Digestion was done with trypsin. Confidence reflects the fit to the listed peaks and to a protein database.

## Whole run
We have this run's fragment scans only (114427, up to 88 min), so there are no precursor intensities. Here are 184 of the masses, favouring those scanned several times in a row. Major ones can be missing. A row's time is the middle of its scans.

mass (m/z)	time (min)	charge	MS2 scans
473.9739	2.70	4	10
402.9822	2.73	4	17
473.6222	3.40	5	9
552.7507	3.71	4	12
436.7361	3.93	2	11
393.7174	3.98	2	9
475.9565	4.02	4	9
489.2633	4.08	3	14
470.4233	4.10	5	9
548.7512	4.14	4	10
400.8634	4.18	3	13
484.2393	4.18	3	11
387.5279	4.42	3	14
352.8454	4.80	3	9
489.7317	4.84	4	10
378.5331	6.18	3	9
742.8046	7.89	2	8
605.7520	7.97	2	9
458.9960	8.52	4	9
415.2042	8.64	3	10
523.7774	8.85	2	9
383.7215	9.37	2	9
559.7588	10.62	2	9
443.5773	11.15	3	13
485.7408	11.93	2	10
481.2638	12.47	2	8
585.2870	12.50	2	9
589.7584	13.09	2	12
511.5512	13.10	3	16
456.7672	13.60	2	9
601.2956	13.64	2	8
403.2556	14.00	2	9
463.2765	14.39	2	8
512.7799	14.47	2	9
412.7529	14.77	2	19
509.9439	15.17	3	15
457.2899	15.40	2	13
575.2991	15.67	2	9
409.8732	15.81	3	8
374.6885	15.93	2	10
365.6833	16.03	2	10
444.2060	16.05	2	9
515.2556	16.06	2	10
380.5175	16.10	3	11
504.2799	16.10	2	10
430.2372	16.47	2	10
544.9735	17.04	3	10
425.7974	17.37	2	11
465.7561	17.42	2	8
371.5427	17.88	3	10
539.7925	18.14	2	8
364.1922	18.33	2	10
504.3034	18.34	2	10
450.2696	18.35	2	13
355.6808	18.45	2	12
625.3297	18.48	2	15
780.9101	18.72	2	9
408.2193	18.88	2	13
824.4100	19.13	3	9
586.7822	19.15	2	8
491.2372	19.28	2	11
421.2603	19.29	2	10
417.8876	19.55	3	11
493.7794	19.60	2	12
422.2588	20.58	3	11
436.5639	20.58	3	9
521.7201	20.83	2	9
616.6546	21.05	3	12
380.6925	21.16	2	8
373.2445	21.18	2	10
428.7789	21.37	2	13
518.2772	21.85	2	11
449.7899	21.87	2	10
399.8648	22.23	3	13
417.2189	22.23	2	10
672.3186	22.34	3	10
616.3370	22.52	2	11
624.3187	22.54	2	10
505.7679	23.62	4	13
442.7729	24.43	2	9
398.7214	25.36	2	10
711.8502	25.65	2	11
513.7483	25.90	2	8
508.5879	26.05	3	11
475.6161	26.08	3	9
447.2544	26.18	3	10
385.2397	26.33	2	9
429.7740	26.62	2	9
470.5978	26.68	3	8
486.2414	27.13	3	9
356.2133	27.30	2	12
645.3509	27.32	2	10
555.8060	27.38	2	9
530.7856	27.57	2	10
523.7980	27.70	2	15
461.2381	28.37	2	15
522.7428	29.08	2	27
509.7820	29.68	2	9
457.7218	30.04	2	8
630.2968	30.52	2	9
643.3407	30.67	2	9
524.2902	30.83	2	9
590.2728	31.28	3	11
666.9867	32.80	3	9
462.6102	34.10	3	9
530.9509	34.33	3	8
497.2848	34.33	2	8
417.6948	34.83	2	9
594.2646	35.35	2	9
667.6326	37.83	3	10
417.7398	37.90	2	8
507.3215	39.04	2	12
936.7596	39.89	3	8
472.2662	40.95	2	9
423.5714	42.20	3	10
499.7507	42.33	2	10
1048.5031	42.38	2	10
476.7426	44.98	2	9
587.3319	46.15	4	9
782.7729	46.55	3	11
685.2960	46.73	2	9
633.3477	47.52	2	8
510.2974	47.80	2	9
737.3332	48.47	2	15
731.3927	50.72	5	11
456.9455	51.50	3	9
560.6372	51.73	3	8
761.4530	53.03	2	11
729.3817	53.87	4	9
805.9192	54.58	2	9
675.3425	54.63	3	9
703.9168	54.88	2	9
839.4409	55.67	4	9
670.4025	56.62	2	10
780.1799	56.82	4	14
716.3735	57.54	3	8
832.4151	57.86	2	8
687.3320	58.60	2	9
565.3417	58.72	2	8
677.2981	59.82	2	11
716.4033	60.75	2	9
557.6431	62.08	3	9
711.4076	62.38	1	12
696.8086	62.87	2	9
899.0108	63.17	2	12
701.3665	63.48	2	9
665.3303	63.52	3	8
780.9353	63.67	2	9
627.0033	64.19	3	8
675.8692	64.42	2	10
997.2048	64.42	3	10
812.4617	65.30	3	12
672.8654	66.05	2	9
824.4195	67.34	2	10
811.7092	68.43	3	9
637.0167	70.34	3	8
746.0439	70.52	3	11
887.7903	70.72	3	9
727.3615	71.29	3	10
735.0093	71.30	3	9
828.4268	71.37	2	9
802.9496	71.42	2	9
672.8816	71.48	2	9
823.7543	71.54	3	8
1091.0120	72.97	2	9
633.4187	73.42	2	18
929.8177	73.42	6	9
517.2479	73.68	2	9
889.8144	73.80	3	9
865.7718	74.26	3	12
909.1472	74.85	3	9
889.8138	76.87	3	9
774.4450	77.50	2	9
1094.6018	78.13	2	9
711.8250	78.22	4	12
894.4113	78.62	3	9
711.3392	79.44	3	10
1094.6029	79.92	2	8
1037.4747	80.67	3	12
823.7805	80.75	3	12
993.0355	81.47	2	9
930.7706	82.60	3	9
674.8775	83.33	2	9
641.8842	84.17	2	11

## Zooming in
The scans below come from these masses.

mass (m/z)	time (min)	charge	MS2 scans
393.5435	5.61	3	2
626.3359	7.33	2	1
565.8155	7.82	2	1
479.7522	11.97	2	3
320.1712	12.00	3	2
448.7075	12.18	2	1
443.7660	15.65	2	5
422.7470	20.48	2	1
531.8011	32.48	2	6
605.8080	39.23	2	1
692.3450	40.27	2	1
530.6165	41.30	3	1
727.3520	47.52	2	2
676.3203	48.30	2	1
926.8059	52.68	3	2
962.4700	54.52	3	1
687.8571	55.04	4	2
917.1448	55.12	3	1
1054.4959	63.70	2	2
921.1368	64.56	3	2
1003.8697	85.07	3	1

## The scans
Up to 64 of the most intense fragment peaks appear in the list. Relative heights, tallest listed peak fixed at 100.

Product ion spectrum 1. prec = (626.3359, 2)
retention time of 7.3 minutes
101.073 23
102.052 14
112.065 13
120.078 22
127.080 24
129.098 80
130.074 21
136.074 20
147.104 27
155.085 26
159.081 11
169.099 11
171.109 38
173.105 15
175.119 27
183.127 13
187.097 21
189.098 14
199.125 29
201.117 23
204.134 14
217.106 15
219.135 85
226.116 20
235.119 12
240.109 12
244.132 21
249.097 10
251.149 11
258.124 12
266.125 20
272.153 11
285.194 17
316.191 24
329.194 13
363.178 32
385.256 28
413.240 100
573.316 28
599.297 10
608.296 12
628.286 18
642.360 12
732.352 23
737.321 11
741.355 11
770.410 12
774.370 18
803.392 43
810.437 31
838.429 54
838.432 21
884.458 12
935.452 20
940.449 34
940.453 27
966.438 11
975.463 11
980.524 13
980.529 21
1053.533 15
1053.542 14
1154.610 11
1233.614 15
Fragment matches: 204.134 = y2, 732.352 = y7, 803.392 = y8, 940.449 = y9, 1053.533 = y10, 935.452 = b9
Peptide: VVIHAGQDDLGK [moderate]

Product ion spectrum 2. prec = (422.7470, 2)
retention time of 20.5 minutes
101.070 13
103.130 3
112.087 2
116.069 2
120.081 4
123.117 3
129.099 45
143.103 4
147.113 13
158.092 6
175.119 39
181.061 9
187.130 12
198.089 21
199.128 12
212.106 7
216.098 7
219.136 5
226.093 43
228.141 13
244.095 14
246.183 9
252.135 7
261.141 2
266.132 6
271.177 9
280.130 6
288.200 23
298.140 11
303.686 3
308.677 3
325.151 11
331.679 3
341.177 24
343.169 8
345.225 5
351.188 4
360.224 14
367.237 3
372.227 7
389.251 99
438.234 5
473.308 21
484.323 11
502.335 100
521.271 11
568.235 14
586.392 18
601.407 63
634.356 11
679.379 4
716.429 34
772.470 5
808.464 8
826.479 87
Fragment matches: 175.119 = y1, 288.200 = y2, 389.251 = y3, 502.335 = y4, 601.407 = y5, 716.429 = y6, 244.095 = b2, 158.092 = y1-17, 271.177 = y2-17, 372.227 = y3-17, 484.323 = y4-18, 325.151 = b3-18, 438.234 = b4-18, 101.070 = a1, 216.098 = a2, 112.087 = immonium R-17
Peptide: QDVLTIR [very strong]

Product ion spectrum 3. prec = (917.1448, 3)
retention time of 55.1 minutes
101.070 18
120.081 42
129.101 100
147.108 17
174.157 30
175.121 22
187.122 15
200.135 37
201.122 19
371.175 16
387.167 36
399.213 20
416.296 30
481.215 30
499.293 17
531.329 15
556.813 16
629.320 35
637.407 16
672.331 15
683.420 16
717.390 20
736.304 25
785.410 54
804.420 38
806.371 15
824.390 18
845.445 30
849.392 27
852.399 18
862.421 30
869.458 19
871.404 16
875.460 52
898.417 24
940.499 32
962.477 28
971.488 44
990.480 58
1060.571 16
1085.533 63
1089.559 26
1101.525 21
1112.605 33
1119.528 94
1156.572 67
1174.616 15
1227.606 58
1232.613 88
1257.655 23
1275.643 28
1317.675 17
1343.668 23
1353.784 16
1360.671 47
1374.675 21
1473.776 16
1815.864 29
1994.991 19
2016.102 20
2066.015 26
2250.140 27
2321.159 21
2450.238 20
Fragment matches: 416.296 = y3, 531.329 = y4, 717.390 = y6, 804.420 = y7, 875.460 = y8, 990.480 = y9, 1119.528 = y10, 1232.613 = y11, 1360.671 = y12, 1473.776 = y13, 1994.991 = y18, 2066.015 = y19, 2250.140 = y21, 2321.159 = y22, 2450.238 = y23, 200.135 = b2, 499.293 = b5, 683.420 = b7, 869.458 = b9, 940.499 = b10, 1174.616 = b12, 1275.643 = b13, 129.101 = y1-18, 629.320 = y5-17, 1101.525 = y10-18, 1343.668 = y12-17, 672.331 = y12-17^2, 1257.655 = b13-18, 101.070 = immonium Q, 120.081 = immonium F
Peptide: AKVEAALADAFSTLQIEDASADDLRK with an M+1 precursor [very strong]

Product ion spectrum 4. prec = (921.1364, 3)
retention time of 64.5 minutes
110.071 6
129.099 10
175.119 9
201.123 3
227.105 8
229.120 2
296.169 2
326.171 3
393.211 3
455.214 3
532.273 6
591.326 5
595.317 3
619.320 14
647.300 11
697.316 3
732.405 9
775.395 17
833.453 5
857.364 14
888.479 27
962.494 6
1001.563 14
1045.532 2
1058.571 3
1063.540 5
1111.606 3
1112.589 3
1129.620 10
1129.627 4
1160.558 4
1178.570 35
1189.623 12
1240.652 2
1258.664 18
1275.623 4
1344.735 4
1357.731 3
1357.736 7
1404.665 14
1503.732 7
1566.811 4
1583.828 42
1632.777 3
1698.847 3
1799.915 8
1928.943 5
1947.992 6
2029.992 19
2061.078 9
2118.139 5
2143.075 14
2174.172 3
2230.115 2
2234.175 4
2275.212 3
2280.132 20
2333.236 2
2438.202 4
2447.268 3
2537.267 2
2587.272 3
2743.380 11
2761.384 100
Fragment matches: 175.119 = y1, 532.273 = y4, 647.300 = y5, 775.395 = y6, 888.479 = y7, 1001.563 = y8, 1129.620 = y9, 1258.664 = y10, 1357.731 = y11, 1583.828 = y13, 1698.847 = y14, 1799.915 = y15, 1928.943 = y16, 2029.992 = y17, 2143.075 = y18, 2280.132 = y19, 2438.202 = y21, 2537.267 = y22, 619.320 = b6, 732.405 = b7, 833.453 = b8, 962.494 = b9, 1063.540 = b10, 1178.570 = b11, 1275.623 = b12, 1404.665 = b13, 1503.732 = b14, 1632.777 = b15, 2230.115 = b20, 2587.272 = b23, 1111.606 = y9-18, 1112.589 = y9-17, 1240.652 = y10-18, 1566.811 = y13-17, 393.211 = b4-18, 1045.532 = b10-18, 1160.558 = b11-18, 591.326 = a6, 2761.384 = prec, 201.123 = int. EV-28, 229.120 = int. EV, 326.171 = int. PEV, 455.214 = int. PEVE, 110.071 = immonium H
Peptide: [Gln->pyro-Glu]-QLVSAHLTETDPEVEQIIKDEIDR [very strong]

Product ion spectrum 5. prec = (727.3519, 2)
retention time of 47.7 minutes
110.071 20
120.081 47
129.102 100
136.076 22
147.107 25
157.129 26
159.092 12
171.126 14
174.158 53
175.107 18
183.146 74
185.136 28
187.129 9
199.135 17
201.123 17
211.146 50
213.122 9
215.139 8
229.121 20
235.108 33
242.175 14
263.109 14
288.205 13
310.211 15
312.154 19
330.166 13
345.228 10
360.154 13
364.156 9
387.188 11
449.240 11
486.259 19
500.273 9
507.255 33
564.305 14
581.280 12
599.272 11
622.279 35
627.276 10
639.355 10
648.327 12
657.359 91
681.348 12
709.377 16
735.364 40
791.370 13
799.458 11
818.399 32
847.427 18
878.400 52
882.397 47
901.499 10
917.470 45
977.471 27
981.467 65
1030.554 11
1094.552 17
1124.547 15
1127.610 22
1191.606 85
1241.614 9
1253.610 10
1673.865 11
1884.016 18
Fragment matches: 791.370 = y6, 878.400 = y7, 977.471 = y8, 1124.547 = y9, 201.123 = b2, 330.166 = b3, 387.188 = y6-18^2, 312.154 = b3-18, 120.081 = immonium F, 159.092 = immonium W
Peptide: LSEFVSSWDLDR [strong]

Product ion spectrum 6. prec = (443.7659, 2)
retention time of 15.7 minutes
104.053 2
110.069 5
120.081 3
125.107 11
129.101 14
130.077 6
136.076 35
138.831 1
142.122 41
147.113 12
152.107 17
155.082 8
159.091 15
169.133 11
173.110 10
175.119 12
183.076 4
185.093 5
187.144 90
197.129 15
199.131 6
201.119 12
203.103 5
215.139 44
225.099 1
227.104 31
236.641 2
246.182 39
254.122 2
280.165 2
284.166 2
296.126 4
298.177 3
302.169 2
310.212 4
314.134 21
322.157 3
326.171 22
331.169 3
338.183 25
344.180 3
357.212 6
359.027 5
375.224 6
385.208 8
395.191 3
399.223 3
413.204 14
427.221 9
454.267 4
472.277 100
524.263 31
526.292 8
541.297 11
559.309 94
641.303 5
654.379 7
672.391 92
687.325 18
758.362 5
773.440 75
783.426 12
Fragment matches: 147.113 = y1, 246.182 = y2, 375.224 = y3, 472.277 = y4, 236.641 = y4^2, 559.309 = y5, 672.391 = y6, 773.440 = y7, 215.139 = b2, 129.101 = y1-18, 357.212 = y3-18, 454.267 = y4-18, 541.297 = y5-18, 654.379 = y6-18, 197.129 = b2-18, 310.212 = b3-18, 187.144 = a2, 185.093 = int. SP, 227.104 = int. PE, 280.165 = int. ISP-18, 296.126 = int. SPE-18, 298.177 = int. ISP, 302.169 = int. TIS, 314.134 = int. SPE, 326.171 = int. PEV, 399.223 = int. TISP, 413.204 = int. SPEV, 427.221 = int. ISPE
Peptide: LTISPEVK [very strong]

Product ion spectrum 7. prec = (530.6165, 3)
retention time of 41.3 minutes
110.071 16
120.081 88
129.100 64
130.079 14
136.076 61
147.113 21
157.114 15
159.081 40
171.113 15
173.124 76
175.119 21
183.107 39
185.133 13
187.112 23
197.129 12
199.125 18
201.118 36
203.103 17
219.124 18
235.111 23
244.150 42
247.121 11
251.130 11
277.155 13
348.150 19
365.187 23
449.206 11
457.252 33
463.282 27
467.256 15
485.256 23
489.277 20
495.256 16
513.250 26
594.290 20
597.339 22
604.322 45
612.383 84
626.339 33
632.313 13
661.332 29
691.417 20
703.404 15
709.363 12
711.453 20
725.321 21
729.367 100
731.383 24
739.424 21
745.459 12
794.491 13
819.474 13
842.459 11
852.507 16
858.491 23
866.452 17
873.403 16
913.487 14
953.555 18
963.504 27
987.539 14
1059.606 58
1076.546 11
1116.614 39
Fragment matches: 147.113 = y1, 495.256 = y4, 632.313 = y5, 729.367 = y6, 365.187 = y6^2, 913.487 = y8, 457.252 = y8^2, 1076.546 = y9, 277.155 = y2-17, 110.071 = immonium H, 120.081 = immonium F, 136.076 = immonium Y
Peptide: EASLLYAIPHNSFK [strong]
Looks chimeric with: VGDTVYTLLHGASVR [z=3] - 175.119 = y1, 489.277 = y5, 626.339 = y6, 739.424 = y7, 852.507 = y8, 953.555 = y9, 1116.614 = y10

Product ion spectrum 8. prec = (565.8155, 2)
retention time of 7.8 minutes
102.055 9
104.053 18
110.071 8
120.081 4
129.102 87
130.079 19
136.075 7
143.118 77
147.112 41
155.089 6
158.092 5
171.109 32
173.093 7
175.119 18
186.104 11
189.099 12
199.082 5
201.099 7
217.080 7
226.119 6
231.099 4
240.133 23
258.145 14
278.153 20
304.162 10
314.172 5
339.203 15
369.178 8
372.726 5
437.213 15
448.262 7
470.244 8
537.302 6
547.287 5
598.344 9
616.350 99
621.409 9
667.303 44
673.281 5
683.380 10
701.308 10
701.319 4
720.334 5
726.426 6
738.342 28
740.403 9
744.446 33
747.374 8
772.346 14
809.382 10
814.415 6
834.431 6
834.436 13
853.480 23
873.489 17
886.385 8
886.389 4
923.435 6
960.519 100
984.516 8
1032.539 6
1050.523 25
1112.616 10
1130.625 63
Fragment matches: 147.112 = y1, 278.153 = y2, 448.262 = y4, 616.350 = y6, 744.446 = y7, 372.726 = y7^2, 873.489 = y8, 960.519 = y9, 537.302 = y10^2, 258.145 = b3, 683.380 = b7, 853.480 = b9, 984.516 = b10, 129.102 = y1-18, 240.133 = b3-18, 369.178 = b4-18, 143.118 = a2, 1130.625 = prec, 217.080 = int. SE, 226.119 = int. PAG, 339.203 = int. PAGL, 470.244 = int. PAGLM, 102.055 = immonium E, 104.053 = immonium M
Peptide: GLSEKPAGLMK [very strong]
Looks chimeric with: VGKGDDEANAATEFDR [z=3] - 175.119 = y1, 437.213 = y3, 667.303 = y5, 701.308 = b7, 738.342 = y6, 772.346 = b8, 809.382 = y7, 886.389 = b9

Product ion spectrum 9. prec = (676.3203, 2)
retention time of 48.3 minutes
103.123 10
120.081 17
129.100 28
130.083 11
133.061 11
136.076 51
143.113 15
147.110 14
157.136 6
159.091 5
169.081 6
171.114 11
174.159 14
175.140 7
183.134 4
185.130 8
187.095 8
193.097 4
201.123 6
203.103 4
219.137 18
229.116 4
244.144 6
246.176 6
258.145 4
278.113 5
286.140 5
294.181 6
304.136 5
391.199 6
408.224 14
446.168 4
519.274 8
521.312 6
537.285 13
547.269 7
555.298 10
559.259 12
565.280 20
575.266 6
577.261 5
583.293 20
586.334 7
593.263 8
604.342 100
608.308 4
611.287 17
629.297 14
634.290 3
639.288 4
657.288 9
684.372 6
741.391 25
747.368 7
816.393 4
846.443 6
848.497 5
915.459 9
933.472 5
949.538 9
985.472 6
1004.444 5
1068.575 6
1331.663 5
Fragment matches: 294.181 = y2, 408.224 = y3, 521.312 = y4, 684.372 = y5, 741.391 = y6, 583.293 = y9^2, 391.199 = y3-17, 985.472 = y8-17, 446.168 = b4-18, 120.081 = immonium F, 136.076 = immonium Y
Peptide: EGYNFGYINFK [very strong]

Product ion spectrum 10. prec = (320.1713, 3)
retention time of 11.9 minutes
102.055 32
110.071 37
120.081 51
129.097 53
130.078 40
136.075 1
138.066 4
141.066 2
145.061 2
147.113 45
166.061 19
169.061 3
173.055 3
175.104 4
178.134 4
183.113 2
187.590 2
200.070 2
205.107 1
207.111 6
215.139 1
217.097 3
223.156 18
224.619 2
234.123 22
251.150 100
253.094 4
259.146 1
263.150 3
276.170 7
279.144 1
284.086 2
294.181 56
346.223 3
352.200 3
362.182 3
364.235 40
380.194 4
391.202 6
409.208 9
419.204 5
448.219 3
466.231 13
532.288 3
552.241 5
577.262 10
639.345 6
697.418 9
Fragment matches: 147.113 = y1, 294.181 = y2, 409.208 = y3, 205.107 = y3^2, 466.231 = y4, 251.150 = b2, 364.235 = b3, 276.170 = y2-18, 391.202 = y3-18, 448.219 = y4-18, 577.262 = y5-18, 346.223 = b3-18, 532.288 = b5-18, 223.156 = a2, 145.061 = int. GD-28, 173.055 = int. GD, 362.182 = int. HLE-18, 380.194 = int. HLE, 102.055 = immonium E, 110.071 = immonium H, 120.081 = immonium F
Peptide: LHLEGDFK [very strong]

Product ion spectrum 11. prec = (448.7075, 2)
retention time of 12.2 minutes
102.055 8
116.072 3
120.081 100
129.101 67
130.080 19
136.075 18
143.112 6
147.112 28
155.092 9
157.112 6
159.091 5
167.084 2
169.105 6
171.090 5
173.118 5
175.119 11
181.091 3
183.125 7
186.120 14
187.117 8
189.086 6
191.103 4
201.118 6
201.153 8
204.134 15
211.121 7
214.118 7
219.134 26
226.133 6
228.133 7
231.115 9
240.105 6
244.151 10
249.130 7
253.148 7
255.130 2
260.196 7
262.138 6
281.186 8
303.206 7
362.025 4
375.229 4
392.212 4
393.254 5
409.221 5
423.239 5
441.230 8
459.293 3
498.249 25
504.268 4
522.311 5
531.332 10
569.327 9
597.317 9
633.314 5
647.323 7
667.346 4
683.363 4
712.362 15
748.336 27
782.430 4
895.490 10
Fragment matches: no assignments
Peptide: no confident match

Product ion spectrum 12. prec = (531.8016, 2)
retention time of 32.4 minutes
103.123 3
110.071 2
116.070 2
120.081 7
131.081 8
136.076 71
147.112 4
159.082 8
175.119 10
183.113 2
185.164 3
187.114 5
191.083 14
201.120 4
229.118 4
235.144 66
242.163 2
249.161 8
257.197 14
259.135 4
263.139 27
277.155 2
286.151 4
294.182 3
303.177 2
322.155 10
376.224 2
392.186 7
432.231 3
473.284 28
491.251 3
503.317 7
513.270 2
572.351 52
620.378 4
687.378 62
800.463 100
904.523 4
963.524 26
Fragment matches: 175.119 = y1, 303.177 = y2, 473.284 = y4, 572.351 = y5, 687.378 = y6, 800.463 = y7, 963.524 = y8, 263.139 = b2, 376.224 = b3, 491.251 = b4, 286.151 = y2-17, 235.144 = a2, 229.118 = int. LD, 249.161 = int. YL-28, 277.155 = int. YL, 136.076 = immonium Y
Peptide: VYLDVGLQR [very strong]

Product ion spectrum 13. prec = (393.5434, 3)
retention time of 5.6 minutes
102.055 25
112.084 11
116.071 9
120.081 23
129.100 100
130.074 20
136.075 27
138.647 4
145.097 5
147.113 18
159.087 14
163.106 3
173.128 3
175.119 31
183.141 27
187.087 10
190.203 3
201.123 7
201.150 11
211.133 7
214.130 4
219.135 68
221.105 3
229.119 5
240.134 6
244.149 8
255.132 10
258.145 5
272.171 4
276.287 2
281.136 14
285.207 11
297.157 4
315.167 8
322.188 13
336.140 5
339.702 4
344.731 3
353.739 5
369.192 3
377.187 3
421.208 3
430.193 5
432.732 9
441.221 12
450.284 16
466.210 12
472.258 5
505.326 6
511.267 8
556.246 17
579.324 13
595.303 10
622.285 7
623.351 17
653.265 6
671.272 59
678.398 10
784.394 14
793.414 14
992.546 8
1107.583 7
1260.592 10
Fragment matches: 175.119 = y1, 322.188 = y2, 450.284 = y3, 579.324 = y4, 678.398 = y5, 339.702 = y5^2, 793.414 = y6, 432.732 = y7^2, 992.546 = y8, 1107.583 = y9, 315.167 = b3, 297.157 = b3-18, 102.055 = immonium E, 120.081 = immonium F
Peptide: ADKADVEKFR [very strong]

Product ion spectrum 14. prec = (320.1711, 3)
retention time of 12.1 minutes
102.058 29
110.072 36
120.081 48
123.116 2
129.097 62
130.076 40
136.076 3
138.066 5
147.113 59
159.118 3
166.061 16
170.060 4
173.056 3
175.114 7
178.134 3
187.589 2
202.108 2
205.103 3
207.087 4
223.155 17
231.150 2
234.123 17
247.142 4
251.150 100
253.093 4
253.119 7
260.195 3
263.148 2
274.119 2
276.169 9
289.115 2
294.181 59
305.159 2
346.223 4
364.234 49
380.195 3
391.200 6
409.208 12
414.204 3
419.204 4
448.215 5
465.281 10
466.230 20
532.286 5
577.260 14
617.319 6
Same precursor as scan 10 and at about the same time. Recurring here: that scan's b2, b3, y1, y2, y3 and y4.
Fragment matches: 147.113 = y1, 294.181 = y2, 409.208 = y3, 466.230 = y4, 251.150 = b2, 364.234 = b3, 247.142 = b4^2, 276.169 = y2-18, 391.200 = y3-18, 448.215 = y4-18, 577.260 = y5-18, 414.204 = y7-18^2, 346.223 = b3-18, 532.286 = b5-18, 223.155 = a2, 173.056 = int. GD, 380.195 = int. HLE, 110.072 = immonium H, 120.081 = immonium F
Peptide: LHLEGDFK [very strong]

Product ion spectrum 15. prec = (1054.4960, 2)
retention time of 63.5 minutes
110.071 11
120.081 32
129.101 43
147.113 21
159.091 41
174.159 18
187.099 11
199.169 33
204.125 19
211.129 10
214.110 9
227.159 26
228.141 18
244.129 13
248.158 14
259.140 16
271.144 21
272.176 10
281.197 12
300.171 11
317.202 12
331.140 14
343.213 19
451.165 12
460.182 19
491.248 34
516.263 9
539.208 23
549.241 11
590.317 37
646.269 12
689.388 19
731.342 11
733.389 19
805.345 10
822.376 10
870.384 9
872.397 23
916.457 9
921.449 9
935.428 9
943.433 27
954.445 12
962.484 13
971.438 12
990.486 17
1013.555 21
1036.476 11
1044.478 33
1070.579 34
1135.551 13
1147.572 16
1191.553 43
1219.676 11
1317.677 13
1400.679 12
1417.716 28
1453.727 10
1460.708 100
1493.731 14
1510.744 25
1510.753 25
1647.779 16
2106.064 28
Fragment matches: 147.113 = y1, 1400.679 = y12, 244.129 = b2, 870.384 = b6, 971.438 = b7, 129.101 = y1-18, 943.433 = b15-18^2, 120.081 = immonium F, 159.091 = immonium W
Peptide: KDYWNYTFEDSLDLLGK with an M+1 precursor [very weak] or KDYWN[Deamidated]YTFEDSLDLLGK [very weak]
The extra dalton could be deamidation or an isotope peak.

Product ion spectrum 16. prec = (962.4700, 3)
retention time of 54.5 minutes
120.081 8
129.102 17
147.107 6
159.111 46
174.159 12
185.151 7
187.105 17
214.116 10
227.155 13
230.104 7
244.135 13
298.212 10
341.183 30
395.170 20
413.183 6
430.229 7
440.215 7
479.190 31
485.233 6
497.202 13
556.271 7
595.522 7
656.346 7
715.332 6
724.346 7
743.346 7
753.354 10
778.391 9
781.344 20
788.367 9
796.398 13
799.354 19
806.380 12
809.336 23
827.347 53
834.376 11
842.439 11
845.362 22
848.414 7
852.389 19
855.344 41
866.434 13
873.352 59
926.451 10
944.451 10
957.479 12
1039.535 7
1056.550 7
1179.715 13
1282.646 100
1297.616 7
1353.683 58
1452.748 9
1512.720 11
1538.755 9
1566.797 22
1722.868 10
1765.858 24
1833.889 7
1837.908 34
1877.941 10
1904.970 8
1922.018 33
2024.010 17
Fragment matches: 656.346 = y5, 957.479 = y8, 1056.550 = y9, 1282.646 = y11, 1353.683 = y12, 1452.748 = y13, 1566.797 = y14, 1722.868 = y16, 1837.908 = y17, 2024.010 = y19, 129.102 = y1-18, 1039.535 = y9-17, 845.362 = b7-17, 1765.858 = b17-64
Peptide: N[Deamidated]RSM[Oxidation]KPMSVDGVNVAPEVDSVLQHMK [moderate] or NRSM[Oxidation]KPMSVDGVNVAPEVDSVLQHMK with an M+1 precursor [very weak] or NRSMKPM[Oxidation]SVDGVNVAPEVDSVLQHMK with an M+1 precursor [very weak]

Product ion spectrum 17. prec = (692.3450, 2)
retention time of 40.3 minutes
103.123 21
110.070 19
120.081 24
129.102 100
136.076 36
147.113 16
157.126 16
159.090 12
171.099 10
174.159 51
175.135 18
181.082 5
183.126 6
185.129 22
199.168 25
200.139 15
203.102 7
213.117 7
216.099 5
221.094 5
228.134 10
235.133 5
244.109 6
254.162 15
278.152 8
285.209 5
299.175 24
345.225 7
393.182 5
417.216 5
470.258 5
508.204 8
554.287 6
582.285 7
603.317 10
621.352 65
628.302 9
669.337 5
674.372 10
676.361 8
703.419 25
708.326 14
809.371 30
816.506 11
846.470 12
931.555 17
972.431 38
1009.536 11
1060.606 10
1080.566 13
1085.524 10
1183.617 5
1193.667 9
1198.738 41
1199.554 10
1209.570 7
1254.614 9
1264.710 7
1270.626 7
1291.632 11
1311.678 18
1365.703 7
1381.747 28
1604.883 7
Fragment matches: 147.113 = y1, 278.152 = y2, 393.182 = y3, 508.204 = y4, 708.326 = y6, 809.371 = y7, 972.431 = y8, 1085.524 = y9, 1199.554 = y10, 185.129 = b2, 299.175 = b3, 676.361 = b6, 129.102 = y1-18, 136.076 = immonium Y
Peptide: IANLYTSIDDMK [very strong]

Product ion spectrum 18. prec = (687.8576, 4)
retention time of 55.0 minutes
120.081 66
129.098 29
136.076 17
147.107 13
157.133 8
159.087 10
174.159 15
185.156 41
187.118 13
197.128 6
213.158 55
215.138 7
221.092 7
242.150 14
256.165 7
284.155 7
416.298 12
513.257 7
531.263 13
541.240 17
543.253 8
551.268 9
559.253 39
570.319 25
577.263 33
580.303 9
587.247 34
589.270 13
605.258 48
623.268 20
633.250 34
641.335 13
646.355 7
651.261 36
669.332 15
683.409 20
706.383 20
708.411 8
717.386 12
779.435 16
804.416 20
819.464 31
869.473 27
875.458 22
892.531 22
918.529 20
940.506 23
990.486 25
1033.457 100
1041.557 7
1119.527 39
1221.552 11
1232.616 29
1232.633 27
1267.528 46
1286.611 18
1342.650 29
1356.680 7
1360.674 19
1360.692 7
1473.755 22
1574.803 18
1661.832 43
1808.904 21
Fragment matches: 416.298 = y3, 646.355 = y5, 717.386 = y6, 804.416 = y7, 875.458 = y8, 990.486 = y9, 1119.527 = y10, 1232.616 = y11, 1360.674 = y12, 1473.755 = y13, 1574.803 = y14, 1661.832 = y15, 1808.904 = y16, 570.319 = b6, 683.409 = b7, 869.473 = b9, 940.506 = b10, 551.268 = y10-18^2, 1342.650 = y12-18, 256.165 = int. AAL, 120.081 = immonium F
Peptide: AKVEAALADAFSTLQIEDASADDLRK [very strong]

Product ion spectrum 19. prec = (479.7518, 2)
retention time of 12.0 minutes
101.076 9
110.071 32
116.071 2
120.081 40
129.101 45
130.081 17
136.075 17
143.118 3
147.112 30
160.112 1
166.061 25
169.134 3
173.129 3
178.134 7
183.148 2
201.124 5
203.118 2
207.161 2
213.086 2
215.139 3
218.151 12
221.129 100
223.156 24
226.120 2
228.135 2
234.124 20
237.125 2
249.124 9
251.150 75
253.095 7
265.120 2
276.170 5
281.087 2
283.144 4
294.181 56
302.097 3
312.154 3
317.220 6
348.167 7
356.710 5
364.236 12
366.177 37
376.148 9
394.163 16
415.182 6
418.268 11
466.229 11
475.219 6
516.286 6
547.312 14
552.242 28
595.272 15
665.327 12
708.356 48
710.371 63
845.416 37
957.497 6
Same neutral mass as scan 14, at another charge and at about the same time. Recurring here: scan 14's b2, b3, y1, y2 and y4.
Fragment matches: 147.112 = y1, 294.181 = y2, 466.229 = y4, 595.272 = y5, 708.356 = y6, 845.416 = y7, 251.150 = b2, 364.236 = b3, 665.327 = b6, 129.101 = y1-18, 276.170 = y2-18, 223.156 = a2, 302.097 = int. EGD, 415.182 = int. LEGD, 110.071 = immonium H, 120.081 = immonium F
Peptide: LHLEGDFK [very strong]

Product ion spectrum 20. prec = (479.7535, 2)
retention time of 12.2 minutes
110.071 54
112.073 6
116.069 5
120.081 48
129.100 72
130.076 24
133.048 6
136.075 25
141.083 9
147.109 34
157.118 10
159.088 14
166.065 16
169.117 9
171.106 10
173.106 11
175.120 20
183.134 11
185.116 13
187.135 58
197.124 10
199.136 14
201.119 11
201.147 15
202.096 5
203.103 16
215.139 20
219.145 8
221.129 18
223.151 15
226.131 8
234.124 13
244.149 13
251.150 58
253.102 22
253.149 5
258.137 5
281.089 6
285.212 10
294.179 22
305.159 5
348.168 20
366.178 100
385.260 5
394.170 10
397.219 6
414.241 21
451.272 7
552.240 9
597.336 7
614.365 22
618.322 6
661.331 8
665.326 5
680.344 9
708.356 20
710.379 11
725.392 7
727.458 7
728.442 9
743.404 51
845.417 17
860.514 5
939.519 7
The same precursor as scan 19 and at about the same time. Recurring here: that scan's b2, b6, y2, y6 and y7.
Fragment matches: 294.179 = y2, 708.356 = y6, 845.417 = y7, 251.150 = b2, 665.326 = b6, 110.071 = immonium H, 120.081 = immonium F
Peptide: LHLEGDFK [strong]

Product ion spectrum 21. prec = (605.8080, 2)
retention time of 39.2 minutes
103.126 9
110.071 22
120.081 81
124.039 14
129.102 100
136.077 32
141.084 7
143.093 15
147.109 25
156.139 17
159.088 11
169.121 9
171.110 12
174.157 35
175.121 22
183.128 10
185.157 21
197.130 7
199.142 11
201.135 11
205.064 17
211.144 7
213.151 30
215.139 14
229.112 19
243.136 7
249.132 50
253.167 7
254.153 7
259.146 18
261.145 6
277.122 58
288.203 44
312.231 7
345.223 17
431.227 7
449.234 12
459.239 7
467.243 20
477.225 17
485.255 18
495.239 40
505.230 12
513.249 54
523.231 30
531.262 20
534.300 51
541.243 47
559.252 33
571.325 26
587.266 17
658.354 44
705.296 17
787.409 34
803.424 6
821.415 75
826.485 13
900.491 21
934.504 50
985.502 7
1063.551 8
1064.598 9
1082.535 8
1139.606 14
Fragment matches: 175.121 = y1, 288.203 = y2, 345.223 = y3, 571.325 = y5, 658.354 = y6, 821.415 = y7, 934.504 = y8, 1063.551 = y9, 277.122 = b2, 803.424 = y7-18, 459.239 = y8-17^2, 120.081 = immonium F, 136.077 = immonium Y
Peptide: FEIYSPEGLR [very strong]

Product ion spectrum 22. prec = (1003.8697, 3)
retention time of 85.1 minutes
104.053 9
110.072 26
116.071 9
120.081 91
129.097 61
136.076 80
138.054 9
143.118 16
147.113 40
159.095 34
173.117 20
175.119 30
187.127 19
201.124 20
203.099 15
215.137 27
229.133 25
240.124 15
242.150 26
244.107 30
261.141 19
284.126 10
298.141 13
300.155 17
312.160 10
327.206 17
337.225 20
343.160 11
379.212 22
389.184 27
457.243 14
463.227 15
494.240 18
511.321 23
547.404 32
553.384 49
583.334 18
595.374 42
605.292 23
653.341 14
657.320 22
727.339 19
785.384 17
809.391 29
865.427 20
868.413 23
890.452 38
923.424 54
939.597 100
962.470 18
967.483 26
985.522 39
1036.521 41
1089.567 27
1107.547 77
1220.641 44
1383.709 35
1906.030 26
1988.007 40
Fragment matches: 175.119 = y1, 379.212 = y3, 494.240 = y4, 809.391 = y7, 923.424 = y8, 1036.521 = y9, 1107.547 = y10, 1220.641 = y11, 1383.709 = y12, 327.206 = b3, 389.184 = int. PYQ, 120.081 = immonium F, 136.076 = immonium Y
Peptide: VQVLDQLLLPYQSQYLAINSIDDGFR with an M+1 precursor [strong]

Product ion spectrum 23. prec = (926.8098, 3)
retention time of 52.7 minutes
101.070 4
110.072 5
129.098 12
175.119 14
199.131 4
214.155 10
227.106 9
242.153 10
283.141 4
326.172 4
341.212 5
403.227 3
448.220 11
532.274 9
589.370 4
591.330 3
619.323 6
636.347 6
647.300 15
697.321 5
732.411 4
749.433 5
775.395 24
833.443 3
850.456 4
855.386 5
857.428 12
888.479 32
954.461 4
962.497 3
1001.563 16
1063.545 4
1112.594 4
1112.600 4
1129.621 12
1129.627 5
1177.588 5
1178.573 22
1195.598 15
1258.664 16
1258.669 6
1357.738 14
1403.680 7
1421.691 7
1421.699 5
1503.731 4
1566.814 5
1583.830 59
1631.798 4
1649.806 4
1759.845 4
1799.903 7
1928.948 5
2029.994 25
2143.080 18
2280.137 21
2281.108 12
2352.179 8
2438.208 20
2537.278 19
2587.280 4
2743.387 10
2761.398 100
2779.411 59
Relative to scan 4, the neutral mass is about 17.02 Da heavier. Shared peaks include that scan's y13, y15, y16, y17, y18, y19, y21 and y22. Shifted by that mass: that scan's b6 to 636.347, b7 to 749.433, b11 to 1195.598, b13 to 1421.691, b15 to 1649.806.
Fragment matches: 175.119 = y1, 403.227 = y3, 532.274 = y4, 647.300 = y5, 775.395 = y6, 888.479 = y7, 1001.563 = y8, 1129.621 = y9, 1258.664 = y10, 1357.738 = y11, 1583.830 = y13, 1799.903 = y15, 1928.948 = y16, 2029.994 = y17, 2143.080 = y18, 2280.137 = y19, 2438.208 = y21, 2537.278 = y22, 242.153 = b2, 636.347 = b6, 749.433 = b7, 1195.598 = b11, 1421.691 = b13, 1649.806 = b15, 1112.594 = y9-17, 1566.814 = y13-17, 619.323 = b6-17, 732.411 = b7-17, 962.497 = b9-17, 1063.545 = b10-17, 1177.588 = b11-18, 1178.573 = b11-17, 1403.680 = b13-18, 1503.731 = b14-17, 1631.798 = b15-18, 1759.845 = b16-18, 2587.280 = b23-17, 101.070 = a1, 214.155 = a2, 326.172 = int. PEV, 110.072 = immonium H
Peptide: QLVSAHLTETDPEVEQIIKDEIDR [very strong]

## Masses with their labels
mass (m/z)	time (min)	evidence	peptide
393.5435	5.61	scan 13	ADKADVEKFR
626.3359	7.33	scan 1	VVIHAGQDDLGK (uncertain)
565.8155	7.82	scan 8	GLSEKPAGLMK
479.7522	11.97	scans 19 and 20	LHLEGDFK
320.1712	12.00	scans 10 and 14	LHLEGDFK
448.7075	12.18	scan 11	not assigned
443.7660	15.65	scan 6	LTISPEVK
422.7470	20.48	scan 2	QDVLTIR
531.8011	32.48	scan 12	VYLDVGLQR
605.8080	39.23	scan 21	FEIYSPEGLR
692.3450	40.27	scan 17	IANLYTSIDDMK
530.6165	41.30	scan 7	EASLLYAIPHNSFK
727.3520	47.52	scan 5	LSEFVSSWDLDR
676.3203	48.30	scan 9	EGYNFGYINFK
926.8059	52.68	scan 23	QLVSAHLTETDPEVEQIIKDEIDR
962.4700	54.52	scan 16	N[Deamidated]RSM[Oxidation]KPMSVDGVNVAPEVDSVLQHMK (modification uncertain)
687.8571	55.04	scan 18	AKVEAALADAFSTLQIEDASADDLRK
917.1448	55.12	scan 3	AKVEAALADAFSTLQIEDASADDLRK with an M+1 precursor
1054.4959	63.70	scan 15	KDYWNYTFEDSLDLLGK with an M+1 precursor (only a guess)
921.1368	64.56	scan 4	[Gln->pyro-Glu]-QLVSAHLTETDPEVEQIIKDEIDR
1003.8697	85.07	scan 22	VQVLDQLLLPYQSQYLAINSIDDGFR with an M+1 precursor